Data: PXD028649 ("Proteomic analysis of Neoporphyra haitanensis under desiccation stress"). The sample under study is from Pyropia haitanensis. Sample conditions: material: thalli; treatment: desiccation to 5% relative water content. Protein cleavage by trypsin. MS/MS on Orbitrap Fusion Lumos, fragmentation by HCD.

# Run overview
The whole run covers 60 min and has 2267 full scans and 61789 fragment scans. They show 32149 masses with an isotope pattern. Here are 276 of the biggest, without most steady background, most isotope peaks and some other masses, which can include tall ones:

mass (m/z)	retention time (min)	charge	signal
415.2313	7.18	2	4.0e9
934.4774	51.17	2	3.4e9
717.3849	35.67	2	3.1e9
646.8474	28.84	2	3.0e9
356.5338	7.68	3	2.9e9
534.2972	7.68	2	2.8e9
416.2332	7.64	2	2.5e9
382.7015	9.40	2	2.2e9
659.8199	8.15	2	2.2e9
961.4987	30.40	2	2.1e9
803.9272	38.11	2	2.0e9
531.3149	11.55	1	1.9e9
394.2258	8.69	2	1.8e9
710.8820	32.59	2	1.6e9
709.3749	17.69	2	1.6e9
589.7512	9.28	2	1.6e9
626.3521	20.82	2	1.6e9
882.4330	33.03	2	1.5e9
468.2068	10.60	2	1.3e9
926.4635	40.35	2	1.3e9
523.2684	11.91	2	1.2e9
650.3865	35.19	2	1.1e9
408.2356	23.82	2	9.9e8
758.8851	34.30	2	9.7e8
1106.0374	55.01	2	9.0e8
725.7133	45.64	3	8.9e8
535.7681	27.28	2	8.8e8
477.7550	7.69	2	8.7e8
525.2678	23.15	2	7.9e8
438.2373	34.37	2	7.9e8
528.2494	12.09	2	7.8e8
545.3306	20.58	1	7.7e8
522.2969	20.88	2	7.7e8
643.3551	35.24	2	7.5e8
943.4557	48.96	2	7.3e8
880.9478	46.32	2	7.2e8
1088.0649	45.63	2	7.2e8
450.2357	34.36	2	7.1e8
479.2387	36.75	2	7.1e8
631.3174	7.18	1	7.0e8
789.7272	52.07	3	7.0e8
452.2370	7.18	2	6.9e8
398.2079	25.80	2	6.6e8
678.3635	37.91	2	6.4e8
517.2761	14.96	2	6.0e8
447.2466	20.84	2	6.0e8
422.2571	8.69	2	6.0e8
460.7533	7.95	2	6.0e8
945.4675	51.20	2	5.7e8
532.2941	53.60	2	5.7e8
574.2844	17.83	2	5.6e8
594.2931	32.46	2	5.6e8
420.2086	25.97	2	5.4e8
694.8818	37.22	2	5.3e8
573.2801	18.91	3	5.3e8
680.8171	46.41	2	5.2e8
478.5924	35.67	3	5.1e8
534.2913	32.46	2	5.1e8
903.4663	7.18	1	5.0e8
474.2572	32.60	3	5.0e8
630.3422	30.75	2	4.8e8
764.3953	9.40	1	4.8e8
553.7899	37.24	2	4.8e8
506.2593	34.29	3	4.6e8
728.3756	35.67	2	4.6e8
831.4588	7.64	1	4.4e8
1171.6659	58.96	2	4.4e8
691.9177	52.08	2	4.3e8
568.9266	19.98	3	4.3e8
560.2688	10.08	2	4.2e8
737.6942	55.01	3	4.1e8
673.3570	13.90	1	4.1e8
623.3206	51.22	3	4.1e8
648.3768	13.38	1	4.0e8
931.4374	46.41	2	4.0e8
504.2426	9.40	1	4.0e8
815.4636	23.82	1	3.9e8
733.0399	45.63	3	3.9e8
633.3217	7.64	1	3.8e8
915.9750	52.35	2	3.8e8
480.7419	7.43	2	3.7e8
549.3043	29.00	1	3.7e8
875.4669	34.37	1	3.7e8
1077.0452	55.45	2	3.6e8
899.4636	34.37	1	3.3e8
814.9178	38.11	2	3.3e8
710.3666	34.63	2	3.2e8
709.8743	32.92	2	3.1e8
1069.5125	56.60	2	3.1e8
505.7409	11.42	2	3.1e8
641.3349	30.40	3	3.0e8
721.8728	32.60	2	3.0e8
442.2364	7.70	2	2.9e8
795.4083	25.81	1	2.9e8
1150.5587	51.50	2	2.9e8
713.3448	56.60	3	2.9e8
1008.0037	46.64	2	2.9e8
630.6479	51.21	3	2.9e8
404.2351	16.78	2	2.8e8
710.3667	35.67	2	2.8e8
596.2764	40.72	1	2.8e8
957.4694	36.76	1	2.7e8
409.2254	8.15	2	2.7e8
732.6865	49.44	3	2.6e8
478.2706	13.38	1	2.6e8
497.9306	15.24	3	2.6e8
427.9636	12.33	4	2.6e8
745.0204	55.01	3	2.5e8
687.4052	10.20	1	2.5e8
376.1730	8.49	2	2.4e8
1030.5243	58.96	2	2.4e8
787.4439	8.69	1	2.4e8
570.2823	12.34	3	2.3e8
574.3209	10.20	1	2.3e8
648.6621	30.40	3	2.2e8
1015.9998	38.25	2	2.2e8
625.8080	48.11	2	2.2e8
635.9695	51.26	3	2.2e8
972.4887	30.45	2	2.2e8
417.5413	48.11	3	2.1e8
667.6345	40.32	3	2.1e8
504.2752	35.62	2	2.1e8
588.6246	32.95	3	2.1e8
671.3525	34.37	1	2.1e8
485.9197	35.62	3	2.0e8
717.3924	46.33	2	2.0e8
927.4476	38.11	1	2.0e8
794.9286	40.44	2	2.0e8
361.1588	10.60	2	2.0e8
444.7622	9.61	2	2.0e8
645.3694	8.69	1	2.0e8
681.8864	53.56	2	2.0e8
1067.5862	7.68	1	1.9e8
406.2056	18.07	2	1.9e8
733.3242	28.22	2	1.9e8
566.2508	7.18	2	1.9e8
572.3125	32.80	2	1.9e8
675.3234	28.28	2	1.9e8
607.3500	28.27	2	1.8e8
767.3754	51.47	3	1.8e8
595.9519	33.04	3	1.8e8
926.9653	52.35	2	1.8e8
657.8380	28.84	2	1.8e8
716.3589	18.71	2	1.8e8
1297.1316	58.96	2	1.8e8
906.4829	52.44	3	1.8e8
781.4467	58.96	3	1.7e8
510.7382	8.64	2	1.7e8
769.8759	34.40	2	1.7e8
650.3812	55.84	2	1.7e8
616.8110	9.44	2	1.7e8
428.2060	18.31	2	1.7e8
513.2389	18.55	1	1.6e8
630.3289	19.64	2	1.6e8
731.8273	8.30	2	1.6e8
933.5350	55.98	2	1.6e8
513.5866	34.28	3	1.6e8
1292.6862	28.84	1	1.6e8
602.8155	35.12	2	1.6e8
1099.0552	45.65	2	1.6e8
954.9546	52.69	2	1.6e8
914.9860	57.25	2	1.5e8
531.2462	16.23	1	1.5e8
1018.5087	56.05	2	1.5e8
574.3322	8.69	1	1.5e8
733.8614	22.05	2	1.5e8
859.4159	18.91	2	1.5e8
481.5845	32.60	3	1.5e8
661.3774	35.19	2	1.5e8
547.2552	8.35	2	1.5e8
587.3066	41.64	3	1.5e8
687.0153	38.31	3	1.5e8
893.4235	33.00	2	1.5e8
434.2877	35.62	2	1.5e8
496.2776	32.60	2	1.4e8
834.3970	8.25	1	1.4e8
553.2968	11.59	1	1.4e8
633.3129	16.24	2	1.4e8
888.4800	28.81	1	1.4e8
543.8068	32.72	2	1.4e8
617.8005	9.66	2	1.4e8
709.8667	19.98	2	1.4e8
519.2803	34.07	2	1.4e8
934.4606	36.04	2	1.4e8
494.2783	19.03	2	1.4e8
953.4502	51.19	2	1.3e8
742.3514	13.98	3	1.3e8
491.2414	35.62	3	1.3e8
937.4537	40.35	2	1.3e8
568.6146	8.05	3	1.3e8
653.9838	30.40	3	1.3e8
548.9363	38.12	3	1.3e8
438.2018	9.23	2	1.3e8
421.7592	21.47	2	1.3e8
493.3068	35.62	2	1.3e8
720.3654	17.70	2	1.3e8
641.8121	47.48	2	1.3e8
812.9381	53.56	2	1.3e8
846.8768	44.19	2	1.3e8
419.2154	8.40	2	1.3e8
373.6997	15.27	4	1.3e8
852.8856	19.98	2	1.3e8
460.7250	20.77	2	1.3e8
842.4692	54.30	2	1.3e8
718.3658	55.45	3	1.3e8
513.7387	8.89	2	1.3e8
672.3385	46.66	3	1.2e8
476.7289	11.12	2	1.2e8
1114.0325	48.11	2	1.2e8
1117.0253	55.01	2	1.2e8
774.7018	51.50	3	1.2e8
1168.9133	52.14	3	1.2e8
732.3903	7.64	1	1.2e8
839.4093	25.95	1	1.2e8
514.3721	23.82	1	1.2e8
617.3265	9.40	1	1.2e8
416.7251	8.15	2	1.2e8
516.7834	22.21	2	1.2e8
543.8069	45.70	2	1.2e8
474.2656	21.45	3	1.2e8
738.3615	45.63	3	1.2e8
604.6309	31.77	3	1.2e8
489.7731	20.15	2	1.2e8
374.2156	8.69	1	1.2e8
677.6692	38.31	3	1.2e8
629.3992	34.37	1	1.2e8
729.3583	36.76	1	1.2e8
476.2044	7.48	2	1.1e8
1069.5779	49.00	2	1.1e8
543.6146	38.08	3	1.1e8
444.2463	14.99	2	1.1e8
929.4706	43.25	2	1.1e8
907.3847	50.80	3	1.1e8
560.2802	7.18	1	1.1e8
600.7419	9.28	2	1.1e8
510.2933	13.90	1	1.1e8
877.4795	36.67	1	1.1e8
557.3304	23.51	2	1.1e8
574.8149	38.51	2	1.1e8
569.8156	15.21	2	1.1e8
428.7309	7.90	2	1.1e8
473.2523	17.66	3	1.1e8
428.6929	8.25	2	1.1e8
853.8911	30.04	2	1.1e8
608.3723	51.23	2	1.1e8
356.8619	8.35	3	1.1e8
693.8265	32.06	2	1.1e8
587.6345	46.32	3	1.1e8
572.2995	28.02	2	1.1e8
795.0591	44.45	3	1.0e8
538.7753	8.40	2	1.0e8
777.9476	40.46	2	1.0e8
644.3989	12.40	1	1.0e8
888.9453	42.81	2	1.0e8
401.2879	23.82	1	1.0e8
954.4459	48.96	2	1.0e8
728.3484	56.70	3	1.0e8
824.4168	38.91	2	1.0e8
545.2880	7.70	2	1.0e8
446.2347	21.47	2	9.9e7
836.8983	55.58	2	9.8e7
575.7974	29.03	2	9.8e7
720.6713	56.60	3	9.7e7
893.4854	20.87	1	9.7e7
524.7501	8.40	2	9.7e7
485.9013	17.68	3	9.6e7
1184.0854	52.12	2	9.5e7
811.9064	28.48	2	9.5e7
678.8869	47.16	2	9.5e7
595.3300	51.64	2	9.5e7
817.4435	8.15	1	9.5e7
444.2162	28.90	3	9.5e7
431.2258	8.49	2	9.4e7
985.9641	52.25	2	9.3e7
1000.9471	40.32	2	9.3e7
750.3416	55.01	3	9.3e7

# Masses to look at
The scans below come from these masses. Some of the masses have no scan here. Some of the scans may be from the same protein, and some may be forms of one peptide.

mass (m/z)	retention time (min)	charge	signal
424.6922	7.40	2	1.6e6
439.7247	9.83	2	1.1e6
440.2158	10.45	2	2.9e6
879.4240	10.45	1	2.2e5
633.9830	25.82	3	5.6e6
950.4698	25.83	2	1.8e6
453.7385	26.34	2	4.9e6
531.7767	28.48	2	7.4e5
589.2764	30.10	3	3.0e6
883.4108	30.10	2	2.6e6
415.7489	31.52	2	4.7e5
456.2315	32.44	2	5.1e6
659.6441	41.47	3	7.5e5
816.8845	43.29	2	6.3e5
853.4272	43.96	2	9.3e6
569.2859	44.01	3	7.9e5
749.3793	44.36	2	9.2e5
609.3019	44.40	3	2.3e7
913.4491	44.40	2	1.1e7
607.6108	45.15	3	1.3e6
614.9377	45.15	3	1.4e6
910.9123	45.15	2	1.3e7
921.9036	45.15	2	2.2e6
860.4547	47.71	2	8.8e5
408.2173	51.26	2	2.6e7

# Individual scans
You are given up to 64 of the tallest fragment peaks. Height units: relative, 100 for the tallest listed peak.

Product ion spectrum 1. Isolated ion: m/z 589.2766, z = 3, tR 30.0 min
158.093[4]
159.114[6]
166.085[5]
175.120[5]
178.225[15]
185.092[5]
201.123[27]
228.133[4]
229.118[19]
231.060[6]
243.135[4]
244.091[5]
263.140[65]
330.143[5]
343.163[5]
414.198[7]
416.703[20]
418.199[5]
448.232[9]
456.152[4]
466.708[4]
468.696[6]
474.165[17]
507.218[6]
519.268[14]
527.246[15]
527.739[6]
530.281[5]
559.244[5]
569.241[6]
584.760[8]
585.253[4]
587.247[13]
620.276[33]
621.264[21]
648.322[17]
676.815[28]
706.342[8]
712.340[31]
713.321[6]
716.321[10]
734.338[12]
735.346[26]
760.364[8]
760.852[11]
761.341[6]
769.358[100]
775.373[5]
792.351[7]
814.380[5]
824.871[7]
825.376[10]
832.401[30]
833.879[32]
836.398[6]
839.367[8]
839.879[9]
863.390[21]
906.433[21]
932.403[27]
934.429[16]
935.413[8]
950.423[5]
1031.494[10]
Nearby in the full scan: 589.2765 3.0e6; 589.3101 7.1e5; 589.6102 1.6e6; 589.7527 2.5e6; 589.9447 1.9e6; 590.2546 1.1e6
Identified fragments: y1 +R (175.120), y3 +WS (448.232), y4 +A (519.268), y5 +E (648.322), y6 +S (735.346), y7 +P (832.401), y7^2 (416.703), y11^2 (584.760), y12^2 +A (620.276), y13^2 +I (676.815), y14^2 +A (712.340), y15^2 +N (769.358), y16^2 +E (833.879), b2 +VE (229.118), b3 +N (343.163), b4 +A (414.198), b8 (792.351), b9 +A (863.390), b10 +A (934.429), b11 +P (1031.494), y1-NH3 (158.093), y7-H2O (814.380), y15-NH3^2 (760.852), y16-H2O^2 (824.871), y16-NH3^2 (825.376), a2 (201.123), a10 (906.433), PS internal (185.092)
Proposed peptide: VENAIADGAAPSEAWSR and a sodium ion in place of a proton (+21.982 Da), position not fixed by the fragments, probable

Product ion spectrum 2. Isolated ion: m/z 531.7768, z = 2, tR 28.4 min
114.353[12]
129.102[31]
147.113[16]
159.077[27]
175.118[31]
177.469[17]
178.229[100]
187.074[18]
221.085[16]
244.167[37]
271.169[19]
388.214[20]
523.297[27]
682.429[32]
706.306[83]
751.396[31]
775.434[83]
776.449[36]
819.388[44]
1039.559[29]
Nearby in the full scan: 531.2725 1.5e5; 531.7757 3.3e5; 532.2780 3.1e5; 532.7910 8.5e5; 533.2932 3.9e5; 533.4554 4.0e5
Identified fragments: y1 +K (147.113), y2 +P (244.167), y7 (775.434), b2 +TG (159.077), b7 (706.306), b8 +L (819.388), y1-H2O (129.102), GE internal (187.074)
Proposed peptide: TGEPALDLPK + a sodium ion in place of a proton (+21.982 Da) (site open), probable

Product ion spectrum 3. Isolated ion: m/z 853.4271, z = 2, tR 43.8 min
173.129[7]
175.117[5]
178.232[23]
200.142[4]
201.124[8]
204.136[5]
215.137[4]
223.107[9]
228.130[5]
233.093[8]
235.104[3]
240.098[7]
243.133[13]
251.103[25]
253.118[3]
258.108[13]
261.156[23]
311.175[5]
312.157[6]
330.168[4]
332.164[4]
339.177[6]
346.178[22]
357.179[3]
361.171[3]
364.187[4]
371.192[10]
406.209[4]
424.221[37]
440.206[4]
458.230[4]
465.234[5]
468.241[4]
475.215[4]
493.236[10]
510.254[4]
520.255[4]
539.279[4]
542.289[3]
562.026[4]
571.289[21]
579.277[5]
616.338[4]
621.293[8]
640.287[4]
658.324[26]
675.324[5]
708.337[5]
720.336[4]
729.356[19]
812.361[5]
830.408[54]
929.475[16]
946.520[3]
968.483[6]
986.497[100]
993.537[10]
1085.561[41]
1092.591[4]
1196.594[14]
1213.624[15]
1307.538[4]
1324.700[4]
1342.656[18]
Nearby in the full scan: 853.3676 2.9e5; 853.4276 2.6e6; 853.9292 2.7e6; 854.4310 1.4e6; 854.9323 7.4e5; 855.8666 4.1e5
Identified fragments: y2 +GK (204.136), y3 +G (261.156), y4 +Y (424.221), y5 +F (571.289), y6 +S (658.324), y7 +A (729.356), y8 +T (830.408), y9 +V (929.475), y9^2 (465.234), y10 +G (986.497), y11 +V (1085.561), y12 +Q (1213.624), y13 +E (1342.656), b2 +YS (251.103), b3 +I (364.187), b4 +E (493.236), b5 +Q (621.293), y4-H2O (406.209), y10-H2O (968.483), y12-NH3 (1196.594), b2-H2O (233.093), b3-H2O (346.178), b4-H2O (475.215), a2 (223.107), SI-CO internal (173.129), SI internal (201.124), EQ-H2O internal (240.098), IE internal (243.133), EQ internal (258.108), SIE-H2O internal (312.157), SIE internal (330.168), EQV internal (357.179), IEQ internal (371.192)
Proposed peptide: YSIEQVGVTASFYGGK, confident

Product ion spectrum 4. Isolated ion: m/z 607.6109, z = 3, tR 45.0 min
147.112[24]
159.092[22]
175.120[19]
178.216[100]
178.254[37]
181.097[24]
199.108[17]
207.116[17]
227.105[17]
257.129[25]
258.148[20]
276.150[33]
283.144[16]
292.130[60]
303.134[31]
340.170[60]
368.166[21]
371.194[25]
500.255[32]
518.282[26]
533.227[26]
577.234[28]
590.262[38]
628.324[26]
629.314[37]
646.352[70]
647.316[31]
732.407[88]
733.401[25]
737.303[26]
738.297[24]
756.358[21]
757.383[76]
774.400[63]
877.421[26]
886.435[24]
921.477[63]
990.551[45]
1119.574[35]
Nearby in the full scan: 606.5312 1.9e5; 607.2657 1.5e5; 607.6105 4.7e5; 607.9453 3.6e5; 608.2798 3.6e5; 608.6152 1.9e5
Identified fragments: y1 +K (147.112), y2 +E (276.150), y4 +EI (518.282), y5 +Q (646.352), y6 +Q (774.400), y7 +F (921.477), b2 +YQ (292.130), b6 (737.303), y2-H2O (258.148), y5-H2O (628.324), y5-NH3 (629.314), y6-NH3 (757.383), y12-H2O^2 (756.358), QEI internal (371.194), immonium W (159.092)
Proposed peptide: YQWDSGYFQQEIEK, confident

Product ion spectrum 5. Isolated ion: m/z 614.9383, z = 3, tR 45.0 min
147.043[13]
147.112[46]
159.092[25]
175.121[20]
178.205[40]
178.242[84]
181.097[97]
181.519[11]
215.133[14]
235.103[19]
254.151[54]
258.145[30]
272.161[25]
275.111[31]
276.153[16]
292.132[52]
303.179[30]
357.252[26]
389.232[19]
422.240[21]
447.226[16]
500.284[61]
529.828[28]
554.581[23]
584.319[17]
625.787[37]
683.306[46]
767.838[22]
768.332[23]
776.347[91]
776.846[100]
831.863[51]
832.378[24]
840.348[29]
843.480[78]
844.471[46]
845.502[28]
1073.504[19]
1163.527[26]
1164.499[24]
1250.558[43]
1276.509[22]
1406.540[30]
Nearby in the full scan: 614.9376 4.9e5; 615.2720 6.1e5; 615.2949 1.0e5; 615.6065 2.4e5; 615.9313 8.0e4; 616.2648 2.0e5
Relative to scan 4, the neutral mass is about 21.98 Da heavier. The peaks in common include scan 4's b2, y1 and y2.
Identified fragments: y1 +K (147.112), y2 +E (276.153), y3 +I (389.232), y9 (1163.527), y10 +S (1250.558), y10^2 (625.787), y11^2 +D (683.306), y12^2 +W (776.347), b2 +YQ (292.132), y2-H2O (258.145), y12-NH3^2 (767.838), y13-NH3^2 (831.863), immonium W (159.092), y12-NH3^2 13C (768.332), y12^2 13C (776.846)
Proposed peptide: YQWDSGYFQQEIEK + a sodium ion in place of a proton (+21.982 Da) (site open), probable

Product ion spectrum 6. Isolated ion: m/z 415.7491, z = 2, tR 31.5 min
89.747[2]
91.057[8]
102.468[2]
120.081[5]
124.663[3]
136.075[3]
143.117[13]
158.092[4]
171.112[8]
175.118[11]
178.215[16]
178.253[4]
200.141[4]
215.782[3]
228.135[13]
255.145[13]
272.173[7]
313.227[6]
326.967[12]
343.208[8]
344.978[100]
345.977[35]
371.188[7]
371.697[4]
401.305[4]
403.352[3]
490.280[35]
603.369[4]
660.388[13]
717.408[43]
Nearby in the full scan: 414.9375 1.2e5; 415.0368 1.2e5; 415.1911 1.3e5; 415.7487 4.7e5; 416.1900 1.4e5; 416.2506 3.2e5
Identified fragments: y1 +R (175.118), y2 +P (272.173), y3 +A (343.208), y4 +F (490.280), y5 +I (603.369), y6 +G (660.388), y7 +G (717.408), b2 +LG (171.112), b3 +G (228.135), y1-NH3 (158.092), y2-NH3 (255.145), a2 (143.117), a3 (200.141), immonium F (120.081)
Proposed peptide: LGGIFAPR, confident

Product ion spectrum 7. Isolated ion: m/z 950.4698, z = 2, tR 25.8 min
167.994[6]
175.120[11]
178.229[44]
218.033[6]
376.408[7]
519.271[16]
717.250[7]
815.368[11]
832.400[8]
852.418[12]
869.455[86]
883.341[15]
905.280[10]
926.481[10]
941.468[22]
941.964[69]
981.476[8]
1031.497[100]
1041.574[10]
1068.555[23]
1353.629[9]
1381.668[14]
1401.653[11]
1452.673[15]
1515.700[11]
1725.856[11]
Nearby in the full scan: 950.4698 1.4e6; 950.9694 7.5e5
Against scan 1, this peptide measures about 134.12 Da heavier. The peaks in common include scan 1's y1, y4 and y7. Shifted by that mass: scan 1's b8 to 926.481 (b9 here), b10 to 1068.555 (b11 here).
Identified fragments: y1 +R (175.120), y4 +AWS (519.271), y7 +PSE (832.400), y10 +GAA (1031.497), y14 (1401.653), y15 +N (1515.700), b8 (869.455), b9 +G (926.481), b11 +AA (1068.555), b14 +PSE (1381.668), b17 +AWS (1725.856), y7-NH3 (815.368), b8-NH3 (852.418), prec-H2O^2 (941.468), prec-NH3^2 (941.964)
Proposed peptide: RVENAIADGAAPSEAWSR, probable

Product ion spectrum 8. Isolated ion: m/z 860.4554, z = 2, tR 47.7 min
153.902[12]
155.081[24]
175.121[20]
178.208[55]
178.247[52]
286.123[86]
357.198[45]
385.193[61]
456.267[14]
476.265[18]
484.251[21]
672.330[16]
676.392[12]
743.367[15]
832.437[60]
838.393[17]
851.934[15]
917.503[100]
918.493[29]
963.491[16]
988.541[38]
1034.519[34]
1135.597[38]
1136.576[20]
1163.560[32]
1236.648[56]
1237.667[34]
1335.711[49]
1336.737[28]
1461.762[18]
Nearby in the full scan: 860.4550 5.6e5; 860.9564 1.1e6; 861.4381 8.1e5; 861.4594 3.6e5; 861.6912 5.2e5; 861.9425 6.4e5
Identified fragments: y4 (476.265), y6 +LS (676.392), y9 +PSG (917.503), y10 +A (988.541), y11 +F (1135.597), y12 +T (1236.648), y13 +V (1335.711), b2 +PG (155.081), b3 +M (286.123), b4 +V (385.193), b5 +V (484.251), a4 (357.198), a5 (456.267), prec-NH3^2 (851.934)
Proposed peptide: PGMVVTFAPSGLSTEVK, confident

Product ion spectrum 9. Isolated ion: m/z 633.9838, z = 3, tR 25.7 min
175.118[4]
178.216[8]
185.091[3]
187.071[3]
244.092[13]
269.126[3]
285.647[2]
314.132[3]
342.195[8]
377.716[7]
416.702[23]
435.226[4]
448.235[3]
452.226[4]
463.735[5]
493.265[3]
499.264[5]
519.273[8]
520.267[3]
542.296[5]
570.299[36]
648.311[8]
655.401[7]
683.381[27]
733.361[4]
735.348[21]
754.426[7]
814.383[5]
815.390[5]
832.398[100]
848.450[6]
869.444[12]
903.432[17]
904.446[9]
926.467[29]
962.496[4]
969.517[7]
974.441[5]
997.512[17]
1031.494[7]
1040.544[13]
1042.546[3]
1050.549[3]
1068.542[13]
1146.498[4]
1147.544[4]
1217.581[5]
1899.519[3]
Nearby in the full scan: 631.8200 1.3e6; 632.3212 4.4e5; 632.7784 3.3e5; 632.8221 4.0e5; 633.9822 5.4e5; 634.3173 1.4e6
Same neutral mass as scan 7, in a different charge state and at about the same time. The peaks in common include scan 7's b8, b9, b11, y1, y4, y7 and y10.
Identified fragments: y1 +R (175.118), y3 +WS (448.235), y4 +A (519.273), y5 +E (648.311), y6 +S (735.348), y7 +P (832.398), y7^2 (416.702), y8 +A (903.432), y8^2 (452.226), y10 +GA (1031.494), y11 +D (1146.498), b4 (499.264), b5 +A (570.299), b6 +I (683.381), b6^2 (342.195), b7 +A (754.426), b7^2 (377.716), b8 +D (869.444), b8^2 (435.226), b9 +G (926.467), b9^2 (463.735), b10 +A (997.512), b11 +A (1068.542), y7-H2O (814.383), b11-H2O (1050.549), a10 (969.517), a11 (1040.544), PS internal (185.091), AD internal (187.071), EN internal (244.092)
Proposed peptide: RVENAIADGAAPSEAWSR, confident

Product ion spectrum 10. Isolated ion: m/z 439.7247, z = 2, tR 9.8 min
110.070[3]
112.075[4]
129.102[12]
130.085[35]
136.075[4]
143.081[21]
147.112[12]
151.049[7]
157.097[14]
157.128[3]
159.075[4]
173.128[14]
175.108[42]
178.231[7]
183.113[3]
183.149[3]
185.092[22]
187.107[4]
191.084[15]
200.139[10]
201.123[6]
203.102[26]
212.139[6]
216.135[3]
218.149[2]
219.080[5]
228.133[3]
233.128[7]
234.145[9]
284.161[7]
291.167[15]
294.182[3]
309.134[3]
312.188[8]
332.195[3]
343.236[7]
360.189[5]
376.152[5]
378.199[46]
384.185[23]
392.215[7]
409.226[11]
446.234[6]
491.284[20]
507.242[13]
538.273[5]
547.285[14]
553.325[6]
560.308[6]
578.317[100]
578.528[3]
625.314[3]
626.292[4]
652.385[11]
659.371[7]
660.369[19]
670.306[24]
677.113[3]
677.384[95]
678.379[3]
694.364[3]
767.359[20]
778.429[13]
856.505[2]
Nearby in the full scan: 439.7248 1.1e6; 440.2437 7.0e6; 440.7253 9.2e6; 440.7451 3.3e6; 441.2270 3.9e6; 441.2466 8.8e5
Identified fragments: y1 +K (147.112), y2 +A (218.149), y4 +GG (332.195), y5 +N (446.234), y6 +T (547.285), y7 +L (660.369), b2 +SM (219.080), y1-H2O (129.102), y1-NH3 (130.085), y2-H2O (200.139), y2-NH3 (201.123), a2 (191.084)
Proposed peptide: SMLTNGGAK, probable
Likely interfering peptide: TTVSISGSK [z=2] - b2 (203.102), y2 (234.145), y3 (291.167), y4 (378.199), y5 (491.284), y6 (578.317), y7 (677.384), y8 (778.429)

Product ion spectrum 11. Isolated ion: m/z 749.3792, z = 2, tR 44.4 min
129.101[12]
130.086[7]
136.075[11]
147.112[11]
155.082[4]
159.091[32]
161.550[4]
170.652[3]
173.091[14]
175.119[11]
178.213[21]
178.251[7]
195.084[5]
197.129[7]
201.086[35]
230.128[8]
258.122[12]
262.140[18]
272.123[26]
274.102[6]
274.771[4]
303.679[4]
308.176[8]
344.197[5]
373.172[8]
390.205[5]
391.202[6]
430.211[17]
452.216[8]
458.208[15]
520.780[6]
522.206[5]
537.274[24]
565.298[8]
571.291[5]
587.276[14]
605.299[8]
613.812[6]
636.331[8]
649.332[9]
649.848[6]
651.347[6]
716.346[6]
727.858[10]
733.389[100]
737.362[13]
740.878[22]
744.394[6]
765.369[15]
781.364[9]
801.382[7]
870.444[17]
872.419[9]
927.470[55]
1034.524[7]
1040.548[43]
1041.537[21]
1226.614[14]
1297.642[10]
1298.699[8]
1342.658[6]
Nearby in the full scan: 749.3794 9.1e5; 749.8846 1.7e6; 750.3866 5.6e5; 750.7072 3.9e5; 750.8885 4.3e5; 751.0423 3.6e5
Identified fragments: y1 +K (147.112), y2 +D (262.140), y3 +Q (390.205), y4 +F (537.274), y5 +V (636.331), y6 +P (733.389), y7 +H (870.444), y8 +G (927.470), y9 +L (1040.548), y9^2 (520.780), y10 +W (1226.614), y10^2 (613.812), y11^2 +A (649.332), b2 +AE (201.086), b3 +A (272.123), b4 +W (458.208), b5 +L (571.291), b7 +GH (765.369), y1-H2O (129.101), y1-NH3 (130.086), y3-NH3 (373.172), y10-NH3^2 (605.299), a2 (173.091), a4 (430.211), prec-NH3^2 (740.878), PV internal (197.129), AW-CO internal (230.128), AW internal (258.122), PVF internal (344.197), immonium W (159.091)
Proposed peptide: AEAWLGHPVFQDK, confident

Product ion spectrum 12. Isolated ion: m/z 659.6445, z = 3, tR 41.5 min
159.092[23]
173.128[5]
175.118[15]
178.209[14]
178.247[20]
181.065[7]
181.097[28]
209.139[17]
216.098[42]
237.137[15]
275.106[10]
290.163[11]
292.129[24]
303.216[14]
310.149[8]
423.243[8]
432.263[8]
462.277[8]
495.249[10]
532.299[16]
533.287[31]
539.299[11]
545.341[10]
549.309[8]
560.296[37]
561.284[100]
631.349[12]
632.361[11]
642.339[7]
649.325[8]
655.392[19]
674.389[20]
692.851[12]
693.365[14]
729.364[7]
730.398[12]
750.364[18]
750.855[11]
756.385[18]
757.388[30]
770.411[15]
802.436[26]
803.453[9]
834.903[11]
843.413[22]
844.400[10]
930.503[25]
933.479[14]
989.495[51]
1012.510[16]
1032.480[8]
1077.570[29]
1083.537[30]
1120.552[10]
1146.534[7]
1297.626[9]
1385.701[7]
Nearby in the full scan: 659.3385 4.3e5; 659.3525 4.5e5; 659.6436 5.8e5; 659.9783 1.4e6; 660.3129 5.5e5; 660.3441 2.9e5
Compared with scan 4, this peptide measures about 156.10 Da heavier. The peaks in common include that scan's b2. Moved by the same mass: scan 4's y1 to 303.216 (y2 here), y4 to 674.389 (y5 here), y5 to 802.436 (y6 here), y6 to 930.503 (y7 here), y7 to 1077.570 (y8 here).
Identified fragments: y1 +R (175.118), y2 +K (303.216), y3 +E (432.263), y4 +I (545.341), y5 +E (674.389), y6 +Q (802.436), y7 +Q (930.503), y8 +F (1077.570), y10^2 +GY (649.325), y11^2 +S (692.851), y12^2 +D (750.364), y13^2 +W (843.413), b2 +YQ (292.129), y13-NH3^2 (834.903), b2-NH3 (275.106), immonium W (159.092)
Proposed peptide: YQWDSGYFQQEIEKR, confident

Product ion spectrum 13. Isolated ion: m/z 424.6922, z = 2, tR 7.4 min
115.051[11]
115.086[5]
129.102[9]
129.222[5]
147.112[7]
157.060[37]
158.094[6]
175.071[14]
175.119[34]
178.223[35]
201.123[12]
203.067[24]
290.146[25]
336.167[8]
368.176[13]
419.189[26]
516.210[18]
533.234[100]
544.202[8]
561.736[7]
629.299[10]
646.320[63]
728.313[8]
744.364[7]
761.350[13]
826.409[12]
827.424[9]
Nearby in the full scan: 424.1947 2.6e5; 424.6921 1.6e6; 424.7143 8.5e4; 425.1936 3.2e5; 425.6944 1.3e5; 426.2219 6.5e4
Identified fragments: y1 +R (175.119), y2 +D (290.146), y3 +E (419.189), y4 +N (533.234), y5 +L (646.320), y6 +D (761.350), b2 +SD (203.067), y1-NH3 (158.094), y4-NH3 (516.210), y5-NH3 (629.299), a2 (175.071)
Proposed peptide: SDLNEDR, confident

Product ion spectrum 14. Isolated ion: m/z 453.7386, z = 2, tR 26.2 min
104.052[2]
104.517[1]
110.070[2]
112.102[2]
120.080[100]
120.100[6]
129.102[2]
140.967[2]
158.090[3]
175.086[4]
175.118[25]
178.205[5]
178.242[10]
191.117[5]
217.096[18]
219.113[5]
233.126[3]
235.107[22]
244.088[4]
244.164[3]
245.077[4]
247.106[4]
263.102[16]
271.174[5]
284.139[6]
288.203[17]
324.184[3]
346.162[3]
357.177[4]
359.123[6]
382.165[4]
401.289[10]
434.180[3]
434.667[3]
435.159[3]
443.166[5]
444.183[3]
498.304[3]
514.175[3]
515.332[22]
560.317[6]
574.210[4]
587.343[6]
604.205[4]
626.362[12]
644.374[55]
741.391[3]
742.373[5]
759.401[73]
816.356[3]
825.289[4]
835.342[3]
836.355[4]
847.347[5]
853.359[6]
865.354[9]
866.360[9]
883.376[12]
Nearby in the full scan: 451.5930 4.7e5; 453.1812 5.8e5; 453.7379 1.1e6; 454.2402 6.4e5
Identified fragments: y1 +R (175.118), y2 +I (288.203), y3 +I (401.289), y4 +N (515.332), y5 +E (644.374), y6 +D (759.401), b2 +FD (263.102), y1-NH3 (158.090), y2-NH3 (271.174), y4-NH3 (498.304), y5-H2O (626.362), y6-H2O (741.391), y6-NH3 (742.373), a2 (235.107), DE internal (245.077), ENI internal (357.177), DEN internal (359.123), immonium F (120.080)
Proposed peptide: FDENIIR, confident

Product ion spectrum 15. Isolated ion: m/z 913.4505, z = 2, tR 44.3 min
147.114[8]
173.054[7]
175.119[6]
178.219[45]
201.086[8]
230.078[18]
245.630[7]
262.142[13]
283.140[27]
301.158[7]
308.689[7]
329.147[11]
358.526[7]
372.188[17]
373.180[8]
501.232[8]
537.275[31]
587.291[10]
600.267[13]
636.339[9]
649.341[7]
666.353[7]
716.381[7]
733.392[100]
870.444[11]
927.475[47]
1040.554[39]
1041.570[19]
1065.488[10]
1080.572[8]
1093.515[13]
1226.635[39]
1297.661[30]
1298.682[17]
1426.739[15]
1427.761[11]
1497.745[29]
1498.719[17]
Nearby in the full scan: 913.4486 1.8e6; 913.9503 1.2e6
Relative to scan 11, the neutral mass is about 328.14 Da heavier. The peaks in common include scan 11's y4, y5, y6, y7, y8, y9, y10 and y11^2. Shifted by that mass: scan 11's b3 to 600.267 (b7 here), b7 to 1093.515 (b11 here).
Identified fragments: y1 +K (147.114), y2 +D (262.142), y4 +FQ (537.275), y5 +V (636.339), y6 +P (733.392), y7 +H (870.444), y8 +G (927.475), y9 +L (1040.554), y10 +W (1226.635), y11 +A (1297.661), y11^2 (649.341), y12 +E (1426.739), y13 +A (1497.745), b2 +GD (173.054), b3 +G (230.078), b4 +V (329.147), b7 +AEA (600.267), b11 (1093.515), y3-H2O (372.188), y3-NH3 (373.180)
Proposed peptide: GDGVAEAWLGHPVFQDK, confident

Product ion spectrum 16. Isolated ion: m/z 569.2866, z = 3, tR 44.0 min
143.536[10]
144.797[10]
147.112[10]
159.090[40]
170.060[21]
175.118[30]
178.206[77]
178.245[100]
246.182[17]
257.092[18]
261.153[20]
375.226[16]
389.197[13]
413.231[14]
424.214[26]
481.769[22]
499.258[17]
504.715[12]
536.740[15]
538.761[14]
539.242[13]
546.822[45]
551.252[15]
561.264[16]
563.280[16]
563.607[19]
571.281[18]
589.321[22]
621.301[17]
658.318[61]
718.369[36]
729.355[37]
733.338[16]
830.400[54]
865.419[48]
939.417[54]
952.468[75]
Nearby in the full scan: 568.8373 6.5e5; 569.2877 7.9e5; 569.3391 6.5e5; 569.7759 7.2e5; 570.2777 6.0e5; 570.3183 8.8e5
The same neutral mass as scan 3, at another charge and at about the same time. Recurring here: that scan's y3, y4, y5, y6, y7 and y8.
Identified fragments: y1 +K (147.112), y3 +GG (261.153), y4 +Y (424.214), y5 +F (571.281), y6 +S (658.318), y7 +A (729.355), y8 +T (830.400), prec-H2O^3 (563.280), prec-NH3^3 (563.607)
Proposed peptide: YSIEQVGVTASFYGGK, probable

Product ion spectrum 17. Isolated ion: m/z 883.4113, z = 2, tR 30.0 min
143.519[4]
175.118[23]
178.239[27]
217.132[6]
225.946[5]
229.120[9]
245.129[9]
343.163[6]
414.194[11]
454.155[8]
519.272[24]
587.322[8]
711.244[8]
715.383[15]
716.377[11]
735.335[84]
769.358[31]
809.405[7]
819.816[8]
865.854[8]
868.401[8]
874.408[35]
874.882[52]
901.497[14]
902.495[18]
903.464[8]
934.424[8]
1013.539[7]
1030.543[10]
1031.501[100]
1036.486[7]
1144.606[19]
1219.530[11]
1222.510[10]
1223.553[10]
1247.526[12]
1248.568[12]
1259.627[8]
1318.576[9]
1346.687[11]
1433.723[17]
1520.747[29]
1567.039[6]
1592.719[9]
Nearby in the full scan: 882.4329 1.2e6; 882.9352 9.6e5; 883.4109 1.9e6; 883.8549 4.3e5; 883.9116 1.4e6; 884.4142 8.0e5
Same neutral mass as scan 1, at another charge and at about the same time. Shared peaks include scan 1's b2, b3, b4, b10, y1, y4 and y15^2.
Identified fragments: y1 +R (175.118), y4 +AWS (519.272), y10 (1031.501), y15^2 (769.358), b2 +VE (229.120), b3 +N (343.163), b4 +A (414.194), b7 +IAD[+21.9819] (735.335), b10 +GAA (934.424), b14 (1318.576), y2-NH3 (245.129), y12-NH3 (1222.510), prec-H2O^2 (874.408), prec-NH3^2 (874.882)
Proposed peptide: VENAIADGAAPSEAWSR with a sodium ion in place of a proton (+21.982 Da); the site is not settled, probable

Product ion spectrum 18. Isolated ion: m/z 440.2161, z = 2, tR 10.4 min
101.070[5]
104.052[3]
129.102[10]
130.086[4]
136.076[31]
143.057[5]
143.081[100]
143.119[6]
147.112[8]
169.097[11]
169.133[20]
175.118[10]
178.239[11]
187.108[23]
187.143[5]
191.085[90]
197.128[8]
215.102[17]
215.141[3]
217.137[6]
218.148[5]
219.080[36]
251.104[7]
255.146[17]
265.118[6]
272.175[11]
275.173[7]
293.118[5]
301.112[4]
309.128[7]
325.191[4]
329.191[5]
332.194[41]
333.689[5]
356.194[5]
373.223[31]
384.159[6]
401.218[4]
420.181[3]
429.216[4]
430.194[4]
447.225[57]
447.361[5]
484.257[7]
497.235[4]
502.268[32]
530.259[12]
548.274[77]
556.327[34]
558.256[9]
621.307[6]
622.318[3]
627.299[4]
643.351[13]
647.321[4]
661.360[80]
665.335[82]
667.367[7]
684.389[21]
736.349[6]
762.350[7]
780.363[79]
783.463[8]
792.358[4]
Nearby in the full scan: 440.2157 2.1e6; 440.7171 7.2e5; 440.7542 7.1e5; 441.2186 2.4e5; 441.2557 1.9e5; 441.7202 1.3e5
Against scan 10, the neutral mass is about 0.98 Da heavier. Shared peaks include scan 10's b2, y1, y2 and y4. Moved by the same mass: that scan's y5 to 447.225, y6 to 548.274, y7 to 661.360.
Identified fragments: y1 +K (147.112), y2 +A (218.148), y3 +G (275.173), y4 +G (332.194), y5 +N[+0.9840] (447.225), y6 +T (548.274), y7 +L (661.360), b2 +SM (219.080), y1-H2O (129.102), y1-NH3 (130.086), y5-NH3 (430.194), y6-H2O (530.259), y7-H2O (643.351), a2 (191.085), immonium M (104.052)
Proposed peptide: SMLTN[+0.9840]GGAK, confident

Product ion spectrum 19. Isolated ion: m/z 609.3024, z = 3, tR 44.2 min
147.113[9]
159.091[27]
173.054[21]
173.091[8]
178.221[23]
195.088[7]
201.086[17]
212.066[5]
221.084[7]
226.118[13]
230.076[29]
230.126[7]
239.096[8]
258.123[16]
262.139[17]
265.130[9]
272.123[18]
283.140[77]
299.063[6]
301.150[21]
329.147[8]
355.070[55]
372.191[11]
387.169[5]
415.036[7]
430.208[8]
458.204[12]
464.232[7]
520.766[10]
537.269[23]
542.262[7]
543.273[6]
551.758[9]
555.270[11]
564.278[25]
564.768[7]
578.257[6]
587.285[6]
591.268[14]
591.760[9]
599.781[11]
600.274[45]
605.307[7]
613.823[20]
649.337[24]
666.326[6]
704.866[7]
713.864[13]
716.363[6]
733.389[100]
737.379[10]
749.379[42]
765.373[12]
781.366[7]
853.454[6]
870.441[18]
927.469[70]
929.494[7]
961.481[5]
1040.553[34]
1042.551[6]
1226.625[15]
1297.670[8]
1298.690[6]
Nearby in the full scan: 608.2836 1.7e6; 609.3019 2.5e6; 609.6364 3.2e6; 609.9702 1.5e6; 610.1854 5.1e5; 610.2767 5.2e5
Same neutral mass as scan 15, in a different charge state and at about the same time. The peaks in common include scan 15's y4, y6, y7, y8, y9, y10, y11 and y11^2.
Identified fragments: y1 +K (147.113), y2 +D (262.139), y4 +FQ (537.269), y6 +PV (733.389), y7 +H (870.441), y8 +G (927.469), y8^2 (464.232), y9 +L (1040.553), y10 +W (1226.625), y10^2 (613.823), y11 +A (1297.670), y11^2 (649.337), y12^2 +E (713.864), y13^2 +A (749.379), b2 +GD (173.054), b3 +G (230.076), b4 +V (329.147), b7 +AEA (600.274), y3-H2O (372.191), y6-NH3 (716.363), y10-NH3^2 (605.307), y12-H2O^2 (704.866), b3-H2O (212.066), a4 (301.150), AE-CO internal (173.091), GH internal (195.088), AE internal (201.086), AW internal (258.123), DGV internal (272.123), EAW internal (387.169), AEAW internal (458.204), PVFQD internal (587.285), immonium W (159.091)
Proposed peptide: GDGVAEAWLGHPVFQDK, confident

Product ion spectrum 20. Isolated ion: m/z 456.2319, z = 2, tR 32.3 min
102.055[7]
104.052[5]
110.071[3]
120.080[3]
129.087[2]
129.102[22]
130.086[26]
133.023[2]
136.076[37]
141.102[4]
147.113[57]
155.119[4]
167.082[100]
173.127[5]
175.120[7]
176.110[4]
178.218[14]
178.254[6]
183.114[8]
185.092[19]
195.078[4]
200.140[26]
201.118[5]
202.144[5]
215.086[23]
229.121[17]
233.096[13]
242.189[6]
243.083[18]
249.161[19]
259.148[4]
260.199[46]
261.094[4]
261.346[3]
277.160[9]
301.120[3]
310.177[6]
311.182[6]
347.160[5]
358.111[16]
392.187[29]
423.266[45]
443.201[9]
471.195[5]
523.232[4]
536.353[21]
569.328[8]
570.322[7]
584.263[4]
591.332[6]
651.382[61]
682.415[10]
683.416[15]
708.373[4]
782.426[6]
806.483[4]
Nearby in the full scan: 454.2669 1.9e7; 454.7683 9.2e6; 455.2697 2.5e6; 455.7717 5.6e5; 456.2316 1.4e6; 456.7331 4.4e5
Identified fragments: y1 +K (147.113), y2 +L (260.199), y3 +Y (423.266), y4 +L (536.353), y5 +D (651.382), y6 +M (782.426), b2 +EM (261.094), y1-NH3 (130.086), y2-H2O (242.189), b2-H2O (243.083), b3-H2O (358.111), b4-H2O (471.195), a1 (102.055), a2 (233.096), DL internal (229.121), LY-CO internal (249.161), LY internal (277.160), DLY internal (392.187), MDLY internal (523.232), immonium M (104.052), immonium Y (136.076)
Proposed peptide: EMDLYLK, confident

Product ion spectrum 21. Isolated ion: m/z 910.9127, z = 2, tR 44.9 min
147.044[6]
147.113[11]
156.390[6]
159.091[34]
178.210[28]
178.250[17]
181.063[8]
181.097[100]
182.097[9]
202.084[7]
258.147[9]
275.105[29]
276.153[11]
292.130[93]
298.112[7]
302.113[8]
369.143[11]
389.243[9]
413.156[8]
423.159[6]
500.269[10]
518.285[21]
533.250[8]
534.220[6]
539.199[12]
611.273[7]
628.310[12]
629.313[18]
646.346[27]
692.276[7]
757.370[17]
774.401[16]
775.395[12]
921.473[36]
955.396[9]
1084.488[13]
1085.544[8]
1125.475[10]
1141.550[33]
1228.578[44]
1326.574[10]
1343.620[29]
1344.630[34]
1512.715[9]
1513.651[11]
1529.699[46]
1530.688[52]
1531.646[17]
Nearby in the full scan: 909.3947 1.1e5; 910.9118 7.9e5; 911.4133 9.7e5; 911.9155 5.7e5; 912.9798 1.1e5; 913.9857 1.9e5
The same neutral mass as scan 4, at another charge and at about the same time. Shared peaks include that scan's b2, y1, y2, y4, y5, y6 and y7.
Identified fragments: y1 +K (147.113), y2 +E (276.153), y3 +I (389.243), y4 +E (518.285), y5 +Q (646.346), y6 +Q (774.401), y7 +F (921.473), y9 +GY (1141.550), y10 +S (1228.578), y11 +D (1343.620), y12 +W (1529.699), b2 +YQ (292.130), y2-H2O (258.147), y4-H2O (500.269), y5-NH3 (629.313), y6-NH3 (757.370), y11-NH3 (1326.574), b2-NH3 (275.105), WD internal (302.113), immonium W (159.091), y11 13C (1344.630)
Proposed peptide: YQWDSGYFQQEIEK, confident

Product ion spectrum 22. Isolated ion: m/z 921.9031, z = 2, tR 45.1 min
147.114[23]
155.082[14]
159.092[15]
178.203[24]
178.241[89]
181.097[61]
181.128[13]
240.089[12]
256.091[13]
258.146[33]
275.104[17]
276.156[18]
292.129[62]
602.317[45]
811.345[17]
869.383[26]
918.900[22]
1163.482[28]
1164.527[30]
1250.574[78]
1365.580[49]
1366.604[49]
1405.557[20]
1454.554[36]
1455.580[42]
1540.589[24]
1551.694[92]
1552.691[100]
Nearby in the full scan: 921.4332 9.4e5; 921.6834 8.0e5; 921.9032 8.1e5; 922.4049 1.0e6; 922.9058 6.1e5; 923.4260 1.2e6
Identified fragments: y1 +K (147.114), y2 +E (276.156), y10 (1250.574), y11 +D (1365.580), y12 +W (1551.694), b2 +YQ (292.129), b11 (1454.554), y2-H2O (258.146), b2-NH3 (275.104), immonium W (159.092), y12 13C (1552.691)
Proposed peptide: YQWDSGYFQQEIEK plus a sodium ion in place of a proton (+21.982 Da), site not determined, possible

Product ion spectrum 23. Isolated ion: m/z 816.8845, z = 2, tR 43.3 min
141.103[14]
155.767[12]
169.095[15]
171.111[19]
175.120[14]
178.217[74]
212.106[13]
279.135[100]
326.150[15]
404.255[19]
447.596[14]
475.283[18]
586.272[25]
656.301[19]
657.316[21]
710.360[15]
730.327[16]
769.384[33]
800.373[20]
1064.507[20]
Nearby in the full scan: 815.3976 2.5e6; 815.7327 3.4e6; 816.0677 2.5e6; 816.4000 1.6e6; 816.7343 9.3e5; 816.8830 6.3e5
Identified fragments: nothing assigned
Proposed peptide: unidentified

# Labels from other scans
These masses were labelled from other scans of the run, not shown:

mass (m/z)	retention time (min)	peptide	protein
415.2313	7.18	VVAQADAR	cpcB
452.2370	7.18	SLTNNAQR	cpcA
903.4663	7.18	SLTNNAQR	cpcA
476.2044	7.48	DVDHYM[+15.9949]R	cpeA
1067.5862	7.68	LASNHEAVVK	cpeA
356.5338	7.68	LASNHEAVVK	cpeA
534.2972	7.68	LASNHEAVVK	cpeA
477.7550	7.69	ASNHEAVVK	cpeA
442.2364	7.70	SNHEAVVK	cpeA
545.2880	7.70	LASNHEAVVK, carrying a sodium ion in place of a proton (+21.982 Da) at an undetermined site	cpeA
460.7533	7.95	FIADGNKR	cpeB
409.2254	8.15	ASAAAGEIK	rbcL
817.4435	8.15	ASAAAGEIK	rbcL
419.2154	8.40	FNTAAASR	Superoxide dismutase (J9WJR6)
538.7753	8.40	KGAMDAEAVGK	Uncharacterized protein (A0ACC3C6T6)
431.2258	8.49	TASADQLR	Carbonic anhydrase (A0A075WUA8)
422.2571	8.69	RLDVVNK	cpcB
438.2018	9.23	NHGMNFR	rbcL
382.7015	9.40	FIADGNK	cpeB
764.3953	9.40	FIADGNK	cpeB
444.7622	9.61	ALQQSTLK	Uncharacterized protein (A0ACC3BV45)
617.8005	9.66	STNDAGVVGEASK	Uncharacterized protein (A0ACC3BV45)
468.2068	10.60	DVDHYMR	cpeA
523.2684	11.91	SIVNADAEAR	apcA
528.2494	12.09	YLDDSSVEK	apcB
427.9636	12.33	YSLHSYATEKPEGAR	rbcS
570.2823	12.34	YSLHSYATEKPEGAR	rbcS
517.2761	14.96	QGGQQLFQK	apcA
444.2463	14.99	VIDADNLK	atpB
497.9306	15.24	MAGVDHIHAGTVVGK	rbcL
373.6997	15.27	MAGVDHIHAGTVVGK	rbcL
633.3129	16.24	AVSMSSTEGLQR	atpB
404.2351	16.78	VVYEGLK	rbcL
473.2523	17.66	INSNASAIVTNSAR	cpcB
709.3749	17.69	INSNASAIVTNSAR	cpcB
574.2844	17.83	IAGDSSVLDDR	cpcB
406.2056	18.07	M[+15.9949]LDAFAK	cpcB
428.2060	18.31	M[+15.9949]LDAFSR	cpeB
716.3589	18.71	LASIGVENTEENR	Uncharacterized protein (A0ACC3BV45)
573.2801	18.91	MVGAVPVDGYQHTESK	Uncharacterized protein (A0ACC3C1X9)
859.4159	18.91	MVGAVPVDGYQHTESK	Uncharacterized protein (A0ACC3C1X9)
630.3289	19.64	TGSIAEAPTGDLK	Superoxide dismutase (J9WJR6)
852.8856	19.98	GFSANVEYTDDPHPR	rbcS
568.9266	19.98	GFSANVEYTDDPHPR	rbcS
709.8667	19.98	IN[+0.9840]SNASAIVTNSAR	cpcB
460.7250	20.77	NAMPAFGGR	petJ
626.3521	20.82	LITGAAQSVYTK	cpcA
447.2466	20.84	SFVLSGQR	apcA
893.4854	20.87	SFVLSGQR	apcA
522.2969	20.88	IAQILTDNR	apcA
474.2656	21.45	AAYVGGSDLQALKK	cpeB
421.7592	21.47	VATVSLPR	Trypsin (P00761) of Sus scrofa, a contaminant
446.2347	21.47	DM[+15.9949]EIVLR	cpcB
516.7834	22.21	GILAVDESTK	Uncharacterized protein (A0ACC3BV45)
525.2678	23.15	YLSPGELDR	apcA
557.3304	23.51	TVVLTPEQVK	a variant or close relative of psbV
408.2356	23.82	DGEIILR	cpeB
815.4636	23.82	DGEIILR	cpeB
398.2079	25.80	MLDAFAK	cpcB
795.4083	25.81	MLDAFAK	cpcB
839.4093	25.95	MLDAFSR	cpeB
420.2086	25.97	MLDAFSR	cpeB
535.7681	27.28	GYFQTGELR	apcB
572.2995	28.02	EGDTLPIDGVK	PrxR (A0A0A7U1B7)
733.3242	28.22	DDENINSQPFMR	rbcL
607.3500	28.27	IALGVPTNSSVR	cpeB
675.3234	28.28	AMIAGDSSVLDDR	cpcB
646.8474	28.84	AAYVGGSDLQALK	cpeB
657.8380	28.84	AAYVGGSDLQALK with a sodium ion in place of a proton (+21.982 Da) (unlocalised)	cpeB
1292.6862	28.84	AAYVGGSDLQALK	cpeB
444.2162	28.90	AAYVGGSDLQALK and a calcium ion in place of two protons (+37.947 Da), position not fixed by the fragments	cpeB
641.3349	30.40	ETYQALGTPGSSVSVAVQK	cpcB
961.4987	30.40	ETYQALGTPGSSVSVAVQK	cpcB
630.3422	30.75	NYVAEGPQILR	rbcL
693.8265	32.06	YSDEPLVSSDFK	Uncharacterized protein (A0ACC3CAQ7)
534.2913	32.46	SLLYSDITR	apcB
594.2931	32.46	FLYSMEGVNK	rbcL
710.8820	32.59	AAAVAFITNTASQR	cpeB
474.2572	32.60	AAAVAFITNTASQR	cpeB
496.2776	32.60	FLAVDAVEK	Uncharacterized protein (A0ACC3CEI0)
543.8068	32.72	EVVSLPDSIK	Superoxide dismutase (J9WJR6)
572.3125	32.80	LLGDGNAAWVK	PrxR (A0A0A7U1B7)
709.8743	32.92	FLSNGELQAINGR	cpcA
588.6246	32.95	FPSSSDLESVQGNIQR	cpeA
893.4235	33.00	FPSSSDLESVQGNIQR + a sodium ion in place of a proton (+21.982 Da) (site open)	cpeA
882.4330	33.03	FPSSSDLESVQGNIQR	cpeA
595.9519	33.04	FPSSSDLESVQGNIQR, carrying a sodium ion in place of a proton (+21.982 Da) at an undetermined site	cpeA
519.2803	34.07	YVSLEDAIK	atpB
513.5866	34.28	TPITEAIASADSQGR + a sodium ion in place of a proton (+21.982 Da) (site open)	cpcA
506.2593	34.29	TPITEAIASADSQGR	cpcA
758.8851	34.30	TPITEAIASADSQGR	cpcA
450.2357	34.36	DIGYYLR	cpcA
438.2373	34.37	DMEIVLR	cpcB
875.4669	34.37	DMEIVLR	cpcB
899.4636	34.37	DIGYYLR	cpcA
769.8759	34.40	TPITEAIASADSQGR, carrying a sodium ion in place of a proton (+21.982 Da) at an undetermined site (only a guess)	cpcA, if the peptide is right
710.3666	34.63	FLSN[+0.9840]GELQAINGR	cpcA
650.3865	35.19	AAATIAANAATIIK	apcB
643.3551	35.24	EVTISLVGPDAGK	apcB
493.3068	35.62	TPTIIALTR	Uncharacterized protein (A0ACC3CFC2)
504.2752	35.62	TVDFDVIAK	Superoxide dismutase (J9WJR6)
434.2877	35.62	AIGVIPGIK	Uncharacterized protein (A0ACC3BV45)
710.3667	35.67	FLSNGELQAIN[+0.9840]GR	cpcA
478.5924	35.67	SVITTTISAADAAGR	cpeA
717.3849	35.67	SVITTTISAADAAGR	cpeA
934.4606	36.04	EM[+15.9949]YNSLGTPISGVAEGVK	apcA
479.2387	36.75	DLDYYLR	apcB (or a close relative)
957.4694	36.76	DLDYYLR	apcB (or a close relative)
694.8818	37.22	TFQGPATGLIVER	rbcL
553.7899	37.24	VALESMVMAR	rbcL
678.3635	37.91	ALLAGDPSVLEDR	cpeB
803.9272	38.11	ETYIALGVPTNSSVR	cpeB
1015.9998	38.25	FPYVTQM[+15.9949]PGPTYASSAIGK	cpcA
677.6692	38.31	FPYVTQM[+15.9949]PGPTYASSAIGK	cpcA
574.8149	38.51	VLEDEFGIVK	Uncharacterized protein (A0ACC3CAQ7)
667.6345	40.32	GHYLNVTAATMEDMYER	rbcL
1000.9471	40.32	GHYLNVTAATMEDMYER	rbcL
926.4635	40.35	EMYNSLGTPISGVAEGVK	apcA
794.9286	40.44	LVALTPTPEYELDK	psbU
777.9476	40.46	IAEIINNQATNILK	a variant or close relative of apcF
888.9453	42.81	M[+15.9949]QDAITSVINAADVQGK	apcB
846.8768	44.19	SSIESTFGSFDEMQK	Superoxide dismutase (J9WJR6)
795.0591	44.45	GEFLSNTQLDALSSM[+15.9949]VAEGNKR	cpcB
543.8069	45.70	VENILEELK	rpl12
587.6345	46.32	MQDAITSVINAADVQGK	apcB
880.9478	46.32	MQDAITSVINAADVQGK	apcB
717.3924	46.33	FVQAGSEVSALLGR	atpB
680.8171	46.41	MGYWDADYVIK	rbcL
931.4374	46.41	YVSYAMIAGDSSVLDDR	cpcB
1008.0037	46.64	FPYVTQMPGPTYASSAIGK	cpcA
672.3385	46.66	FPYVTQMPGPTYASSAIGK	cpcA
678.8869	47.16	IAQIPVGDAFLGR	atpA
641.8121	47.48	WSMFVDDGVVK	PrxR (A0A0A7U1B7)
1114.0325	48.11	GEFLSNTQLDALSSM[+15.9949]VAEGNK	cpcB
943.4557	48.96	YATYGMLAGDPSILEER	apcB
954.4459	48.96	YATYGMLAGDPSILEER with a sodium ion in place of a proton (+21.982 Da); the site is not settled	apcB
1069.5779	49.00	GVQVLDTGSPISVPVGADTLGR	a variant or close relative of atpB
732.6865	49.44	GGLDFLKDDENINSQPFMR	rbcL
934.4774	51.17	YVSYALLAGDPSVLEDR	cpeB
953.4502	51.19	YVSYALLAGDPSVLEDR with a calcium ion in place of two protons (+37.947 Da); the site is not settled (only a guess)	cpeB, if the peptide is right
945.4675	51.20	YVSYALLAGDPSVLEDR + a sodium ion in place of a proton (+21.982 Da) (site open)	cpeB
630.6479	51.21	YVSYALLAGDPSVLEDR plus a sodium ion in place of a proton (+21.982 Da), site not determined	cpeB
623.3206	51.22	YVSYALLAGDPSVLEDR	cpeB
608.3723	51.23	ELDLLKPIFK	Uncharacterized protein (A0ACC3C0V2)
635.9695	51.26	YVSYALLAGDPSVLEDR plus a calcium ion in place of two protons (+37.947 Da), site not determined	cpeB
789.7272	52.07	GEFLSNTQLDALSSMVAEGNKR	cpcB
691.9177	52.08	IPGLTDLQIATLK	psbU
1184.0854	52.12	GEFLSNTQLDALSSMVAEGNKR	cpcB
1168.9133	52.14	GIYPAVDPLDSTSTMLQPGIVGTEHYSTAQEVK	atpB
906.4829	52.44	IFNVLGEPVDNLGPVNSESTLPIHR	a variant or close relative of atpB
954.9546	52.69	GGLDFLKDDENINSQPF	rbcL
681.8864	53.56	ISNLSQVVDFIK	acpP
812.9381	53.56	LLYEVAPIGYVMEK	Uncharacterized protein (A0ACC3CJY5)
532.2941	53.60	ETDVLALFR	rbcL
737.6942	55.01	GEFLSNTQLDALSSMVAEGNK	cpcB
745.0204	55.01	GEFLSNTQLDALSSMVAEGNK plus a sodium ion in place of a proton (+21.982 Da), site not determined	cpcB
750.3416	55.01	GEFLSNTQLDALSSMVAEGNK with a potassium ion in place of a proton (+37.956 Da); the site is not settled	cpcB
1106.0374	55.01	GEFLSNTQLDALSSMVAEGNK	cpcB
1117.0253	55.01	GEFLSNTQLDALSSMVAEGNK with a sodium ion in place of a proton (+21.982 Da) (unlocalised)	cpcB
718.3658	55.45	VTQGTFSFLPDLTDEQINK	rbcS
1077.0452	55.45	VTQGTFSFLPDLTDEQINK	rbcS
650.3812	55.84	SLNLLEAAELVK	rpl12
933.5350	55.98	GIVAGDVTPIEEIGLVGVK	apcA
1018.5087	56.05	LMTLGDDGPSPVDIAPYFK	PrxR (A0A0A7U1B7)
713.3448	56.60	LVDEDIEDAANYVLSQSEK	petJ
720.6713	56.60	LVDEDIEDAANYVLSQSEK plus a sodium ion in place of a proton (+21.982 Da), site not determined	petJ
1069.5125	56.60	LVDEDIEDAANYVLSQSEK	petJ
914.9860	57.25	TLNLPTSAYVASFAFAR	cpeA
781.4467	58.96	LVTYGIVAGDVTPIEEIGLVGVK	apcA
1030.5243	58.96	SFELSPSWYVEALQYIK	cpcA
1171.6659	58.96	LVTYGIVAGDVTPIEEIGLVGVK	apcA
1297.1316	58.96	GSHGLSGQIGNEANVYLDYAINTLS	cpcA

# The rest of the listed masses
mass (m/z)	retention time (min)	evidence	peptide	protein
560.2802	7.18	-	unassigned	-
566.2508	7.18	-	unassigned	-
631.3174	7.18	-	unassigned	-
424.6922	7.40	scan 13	SDLNEDR	rps6
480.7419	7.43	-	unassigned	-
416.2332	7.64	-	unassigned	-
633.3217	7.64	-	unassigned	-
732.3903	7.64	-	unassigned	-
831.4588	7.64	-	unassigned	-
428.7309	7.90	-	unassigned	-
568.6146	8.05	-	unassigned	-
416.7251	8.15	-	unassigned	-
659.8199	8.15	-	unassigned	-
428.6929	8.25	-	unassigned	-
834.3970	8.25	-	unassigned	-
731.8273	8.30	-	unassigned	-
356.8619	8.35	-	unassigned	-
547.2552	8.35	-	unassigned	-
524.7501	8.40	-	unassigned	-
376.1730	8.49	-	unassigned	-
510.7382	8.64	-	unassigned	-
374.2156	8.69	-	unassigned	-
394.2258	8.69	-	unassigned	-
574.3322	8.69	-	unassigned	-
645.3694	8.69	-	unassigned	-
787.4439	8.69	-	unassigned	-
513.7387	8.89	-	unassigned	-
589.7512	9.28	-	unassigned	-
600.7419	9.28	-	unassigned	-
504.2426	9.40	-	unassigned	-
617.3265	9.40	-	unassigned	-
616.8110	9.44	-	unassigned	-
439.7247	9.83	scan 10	SMLTNGGAK	rps6
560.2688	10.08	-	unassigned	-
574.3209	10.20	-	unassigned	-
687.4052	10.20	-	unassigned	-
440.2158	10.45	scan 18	SMLTN[+0.9840]GGAK	rps6
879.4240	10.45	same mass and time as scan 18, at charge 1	SMLTN[+0.9840]GGAK	rps6
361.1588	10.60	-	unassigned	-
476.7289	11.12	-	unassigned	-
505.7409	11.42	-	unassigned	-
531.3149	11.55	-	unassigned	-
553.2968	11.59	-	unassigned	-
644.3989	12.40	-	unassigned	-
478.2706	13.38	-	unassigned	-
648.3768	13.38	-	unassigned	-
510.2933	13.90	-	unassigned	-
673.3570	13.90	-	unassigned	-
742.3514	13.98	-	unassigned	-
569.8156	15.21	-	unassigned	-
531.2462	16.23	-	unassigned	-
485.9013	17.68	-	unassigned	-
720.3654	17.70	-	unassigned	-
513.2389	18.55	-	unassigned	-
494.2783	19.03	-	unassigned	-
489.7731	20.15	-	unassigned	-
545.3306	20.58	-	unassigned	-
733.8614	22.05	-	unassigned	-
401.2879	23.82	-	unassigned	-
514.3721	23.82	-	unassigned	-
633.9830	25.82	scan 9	RVENAIADGAAPSEAWSR	psbB
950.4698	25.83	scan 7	RVENAIADGAAPSEAWSR	psbB
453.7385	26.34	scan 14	FDENIIR	rps6
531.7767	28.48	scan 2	TGEPALDLPK with a sodium ion in place of a proton (+21.982 Da) (unlocalised)	psbB
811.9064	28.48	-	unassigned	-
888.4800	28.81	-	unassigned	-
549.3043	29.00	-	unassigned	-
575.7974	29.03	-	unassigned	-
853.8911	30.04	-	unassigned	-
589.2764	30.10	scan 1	VENAIADGAAPSEAWSR and a sodium ion in place of a proton (+21.982 Da), position not fixed by the fragments	psbB
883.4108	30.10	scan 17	VENAIADGAAPSEAWSR with a sodium ion in place of a proton (+21.982 Da) (unlocalised)	psbB
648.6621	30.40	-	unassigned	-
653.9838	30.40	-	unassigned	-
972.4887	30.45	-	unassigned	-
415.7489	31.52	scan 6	LGGIFAPR	Uncharacterized protein (A0ACC3BQ52)
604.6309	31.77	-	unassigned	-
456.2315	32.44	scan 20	EMDLYLK	Elongation factor 1-alpha (Q8LPC4)
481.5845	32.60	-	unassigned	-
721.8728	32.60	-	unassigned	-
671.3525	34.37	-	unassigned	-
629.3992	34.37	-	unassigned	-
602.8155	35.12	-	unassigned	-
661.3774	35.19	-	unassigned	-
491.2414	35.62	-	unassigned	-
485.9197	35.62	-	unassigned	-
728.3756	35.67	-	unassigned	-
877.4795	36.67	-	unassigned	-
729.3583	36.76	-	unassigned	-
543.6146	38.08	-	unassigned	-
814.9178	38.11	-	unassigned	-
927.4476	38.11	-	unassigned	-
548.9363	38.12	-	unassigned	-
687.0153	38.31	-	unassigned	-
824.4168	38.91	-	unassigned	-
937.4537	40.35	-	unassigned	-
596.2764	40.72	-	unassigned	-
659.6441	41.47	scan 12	YQWDSGYFQQEIEKR	psbB
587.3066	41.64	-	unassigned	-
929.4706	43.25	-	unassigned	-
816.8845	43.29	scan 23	unassigned	-
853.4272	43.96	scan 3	YSIEQVGVTASFYGGK	psbB
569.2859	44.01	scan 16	YSIEQVGVTASFYGGK	psbB
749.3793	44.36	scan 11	AEAWLGHPVFQDK	psbB
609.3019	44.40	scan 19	GDGVAEAWLGHPVFQDK	psbB
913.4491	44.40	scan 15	GDGVAEAWLGHPVFQDK	psbB
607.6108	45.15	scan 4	YQWDSGYFQQEIEK	psbB
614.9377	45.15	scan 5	YQWDSGYFQQEIEK, carrying a sodium ion in place of a proton (+21.982 Da) at an undetermined site	psbB
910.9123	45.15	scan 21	YQWDSGYFQQEIEK	psbB
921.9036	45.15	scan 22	YQWDSGYFQQEIEK with a sodium ion in place of a proton (+21.982 Da) (unlocalised) (only a guess)	psbB, if the peptide is right
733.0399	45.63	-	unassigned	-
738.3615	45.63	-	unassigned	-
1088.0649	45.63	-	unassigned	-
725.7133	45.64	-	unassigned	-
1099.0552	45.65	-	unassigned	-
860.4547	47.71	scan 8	PGMVVTFAPSGLSTEVK	Elongation factor 1-alpha (Q8LPC4)
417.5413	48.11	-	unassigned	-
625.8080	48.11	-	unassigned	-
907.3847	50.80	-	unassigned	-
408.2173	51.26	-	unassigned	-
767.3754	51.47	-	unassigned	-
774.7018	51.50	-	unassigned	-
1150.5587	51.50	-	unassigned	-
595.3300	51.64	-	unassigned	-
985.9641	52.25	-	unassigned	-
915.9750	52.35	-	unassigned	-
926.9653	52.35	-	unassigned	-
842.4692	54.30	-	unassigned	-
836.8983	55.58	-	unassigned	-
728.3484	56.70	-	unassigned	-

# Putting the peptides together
- Scans 1, 2, 3, 4, 5, 7, 9, 11, 12, 15, 16, 17, 19 and 21: 8 peptides of Photosystem II CP47 reaction center protein (psbB, Q1XDG4, Pyropia yezoensis). These scans cover residues 128-137, 273-304, 333-349 and 390-405 of its 509 residues. Scan 22 may belong here too.
- Scans 8 and 20: 2 peptides of Elongation factor 1-alpha (Q8LPC4, Pyropia yezoensis). These scans cover residues 173-179 and 266-282 of its 449 residues.
- Scans 10, 13, 14 and 18: 3 peptides of Small ribosomal subunit protein bS6c (rps6, M9PR07, Pyropia haitanensis). These scans cover residues 23-29, 39-47 and 92-98 of its 112 residues.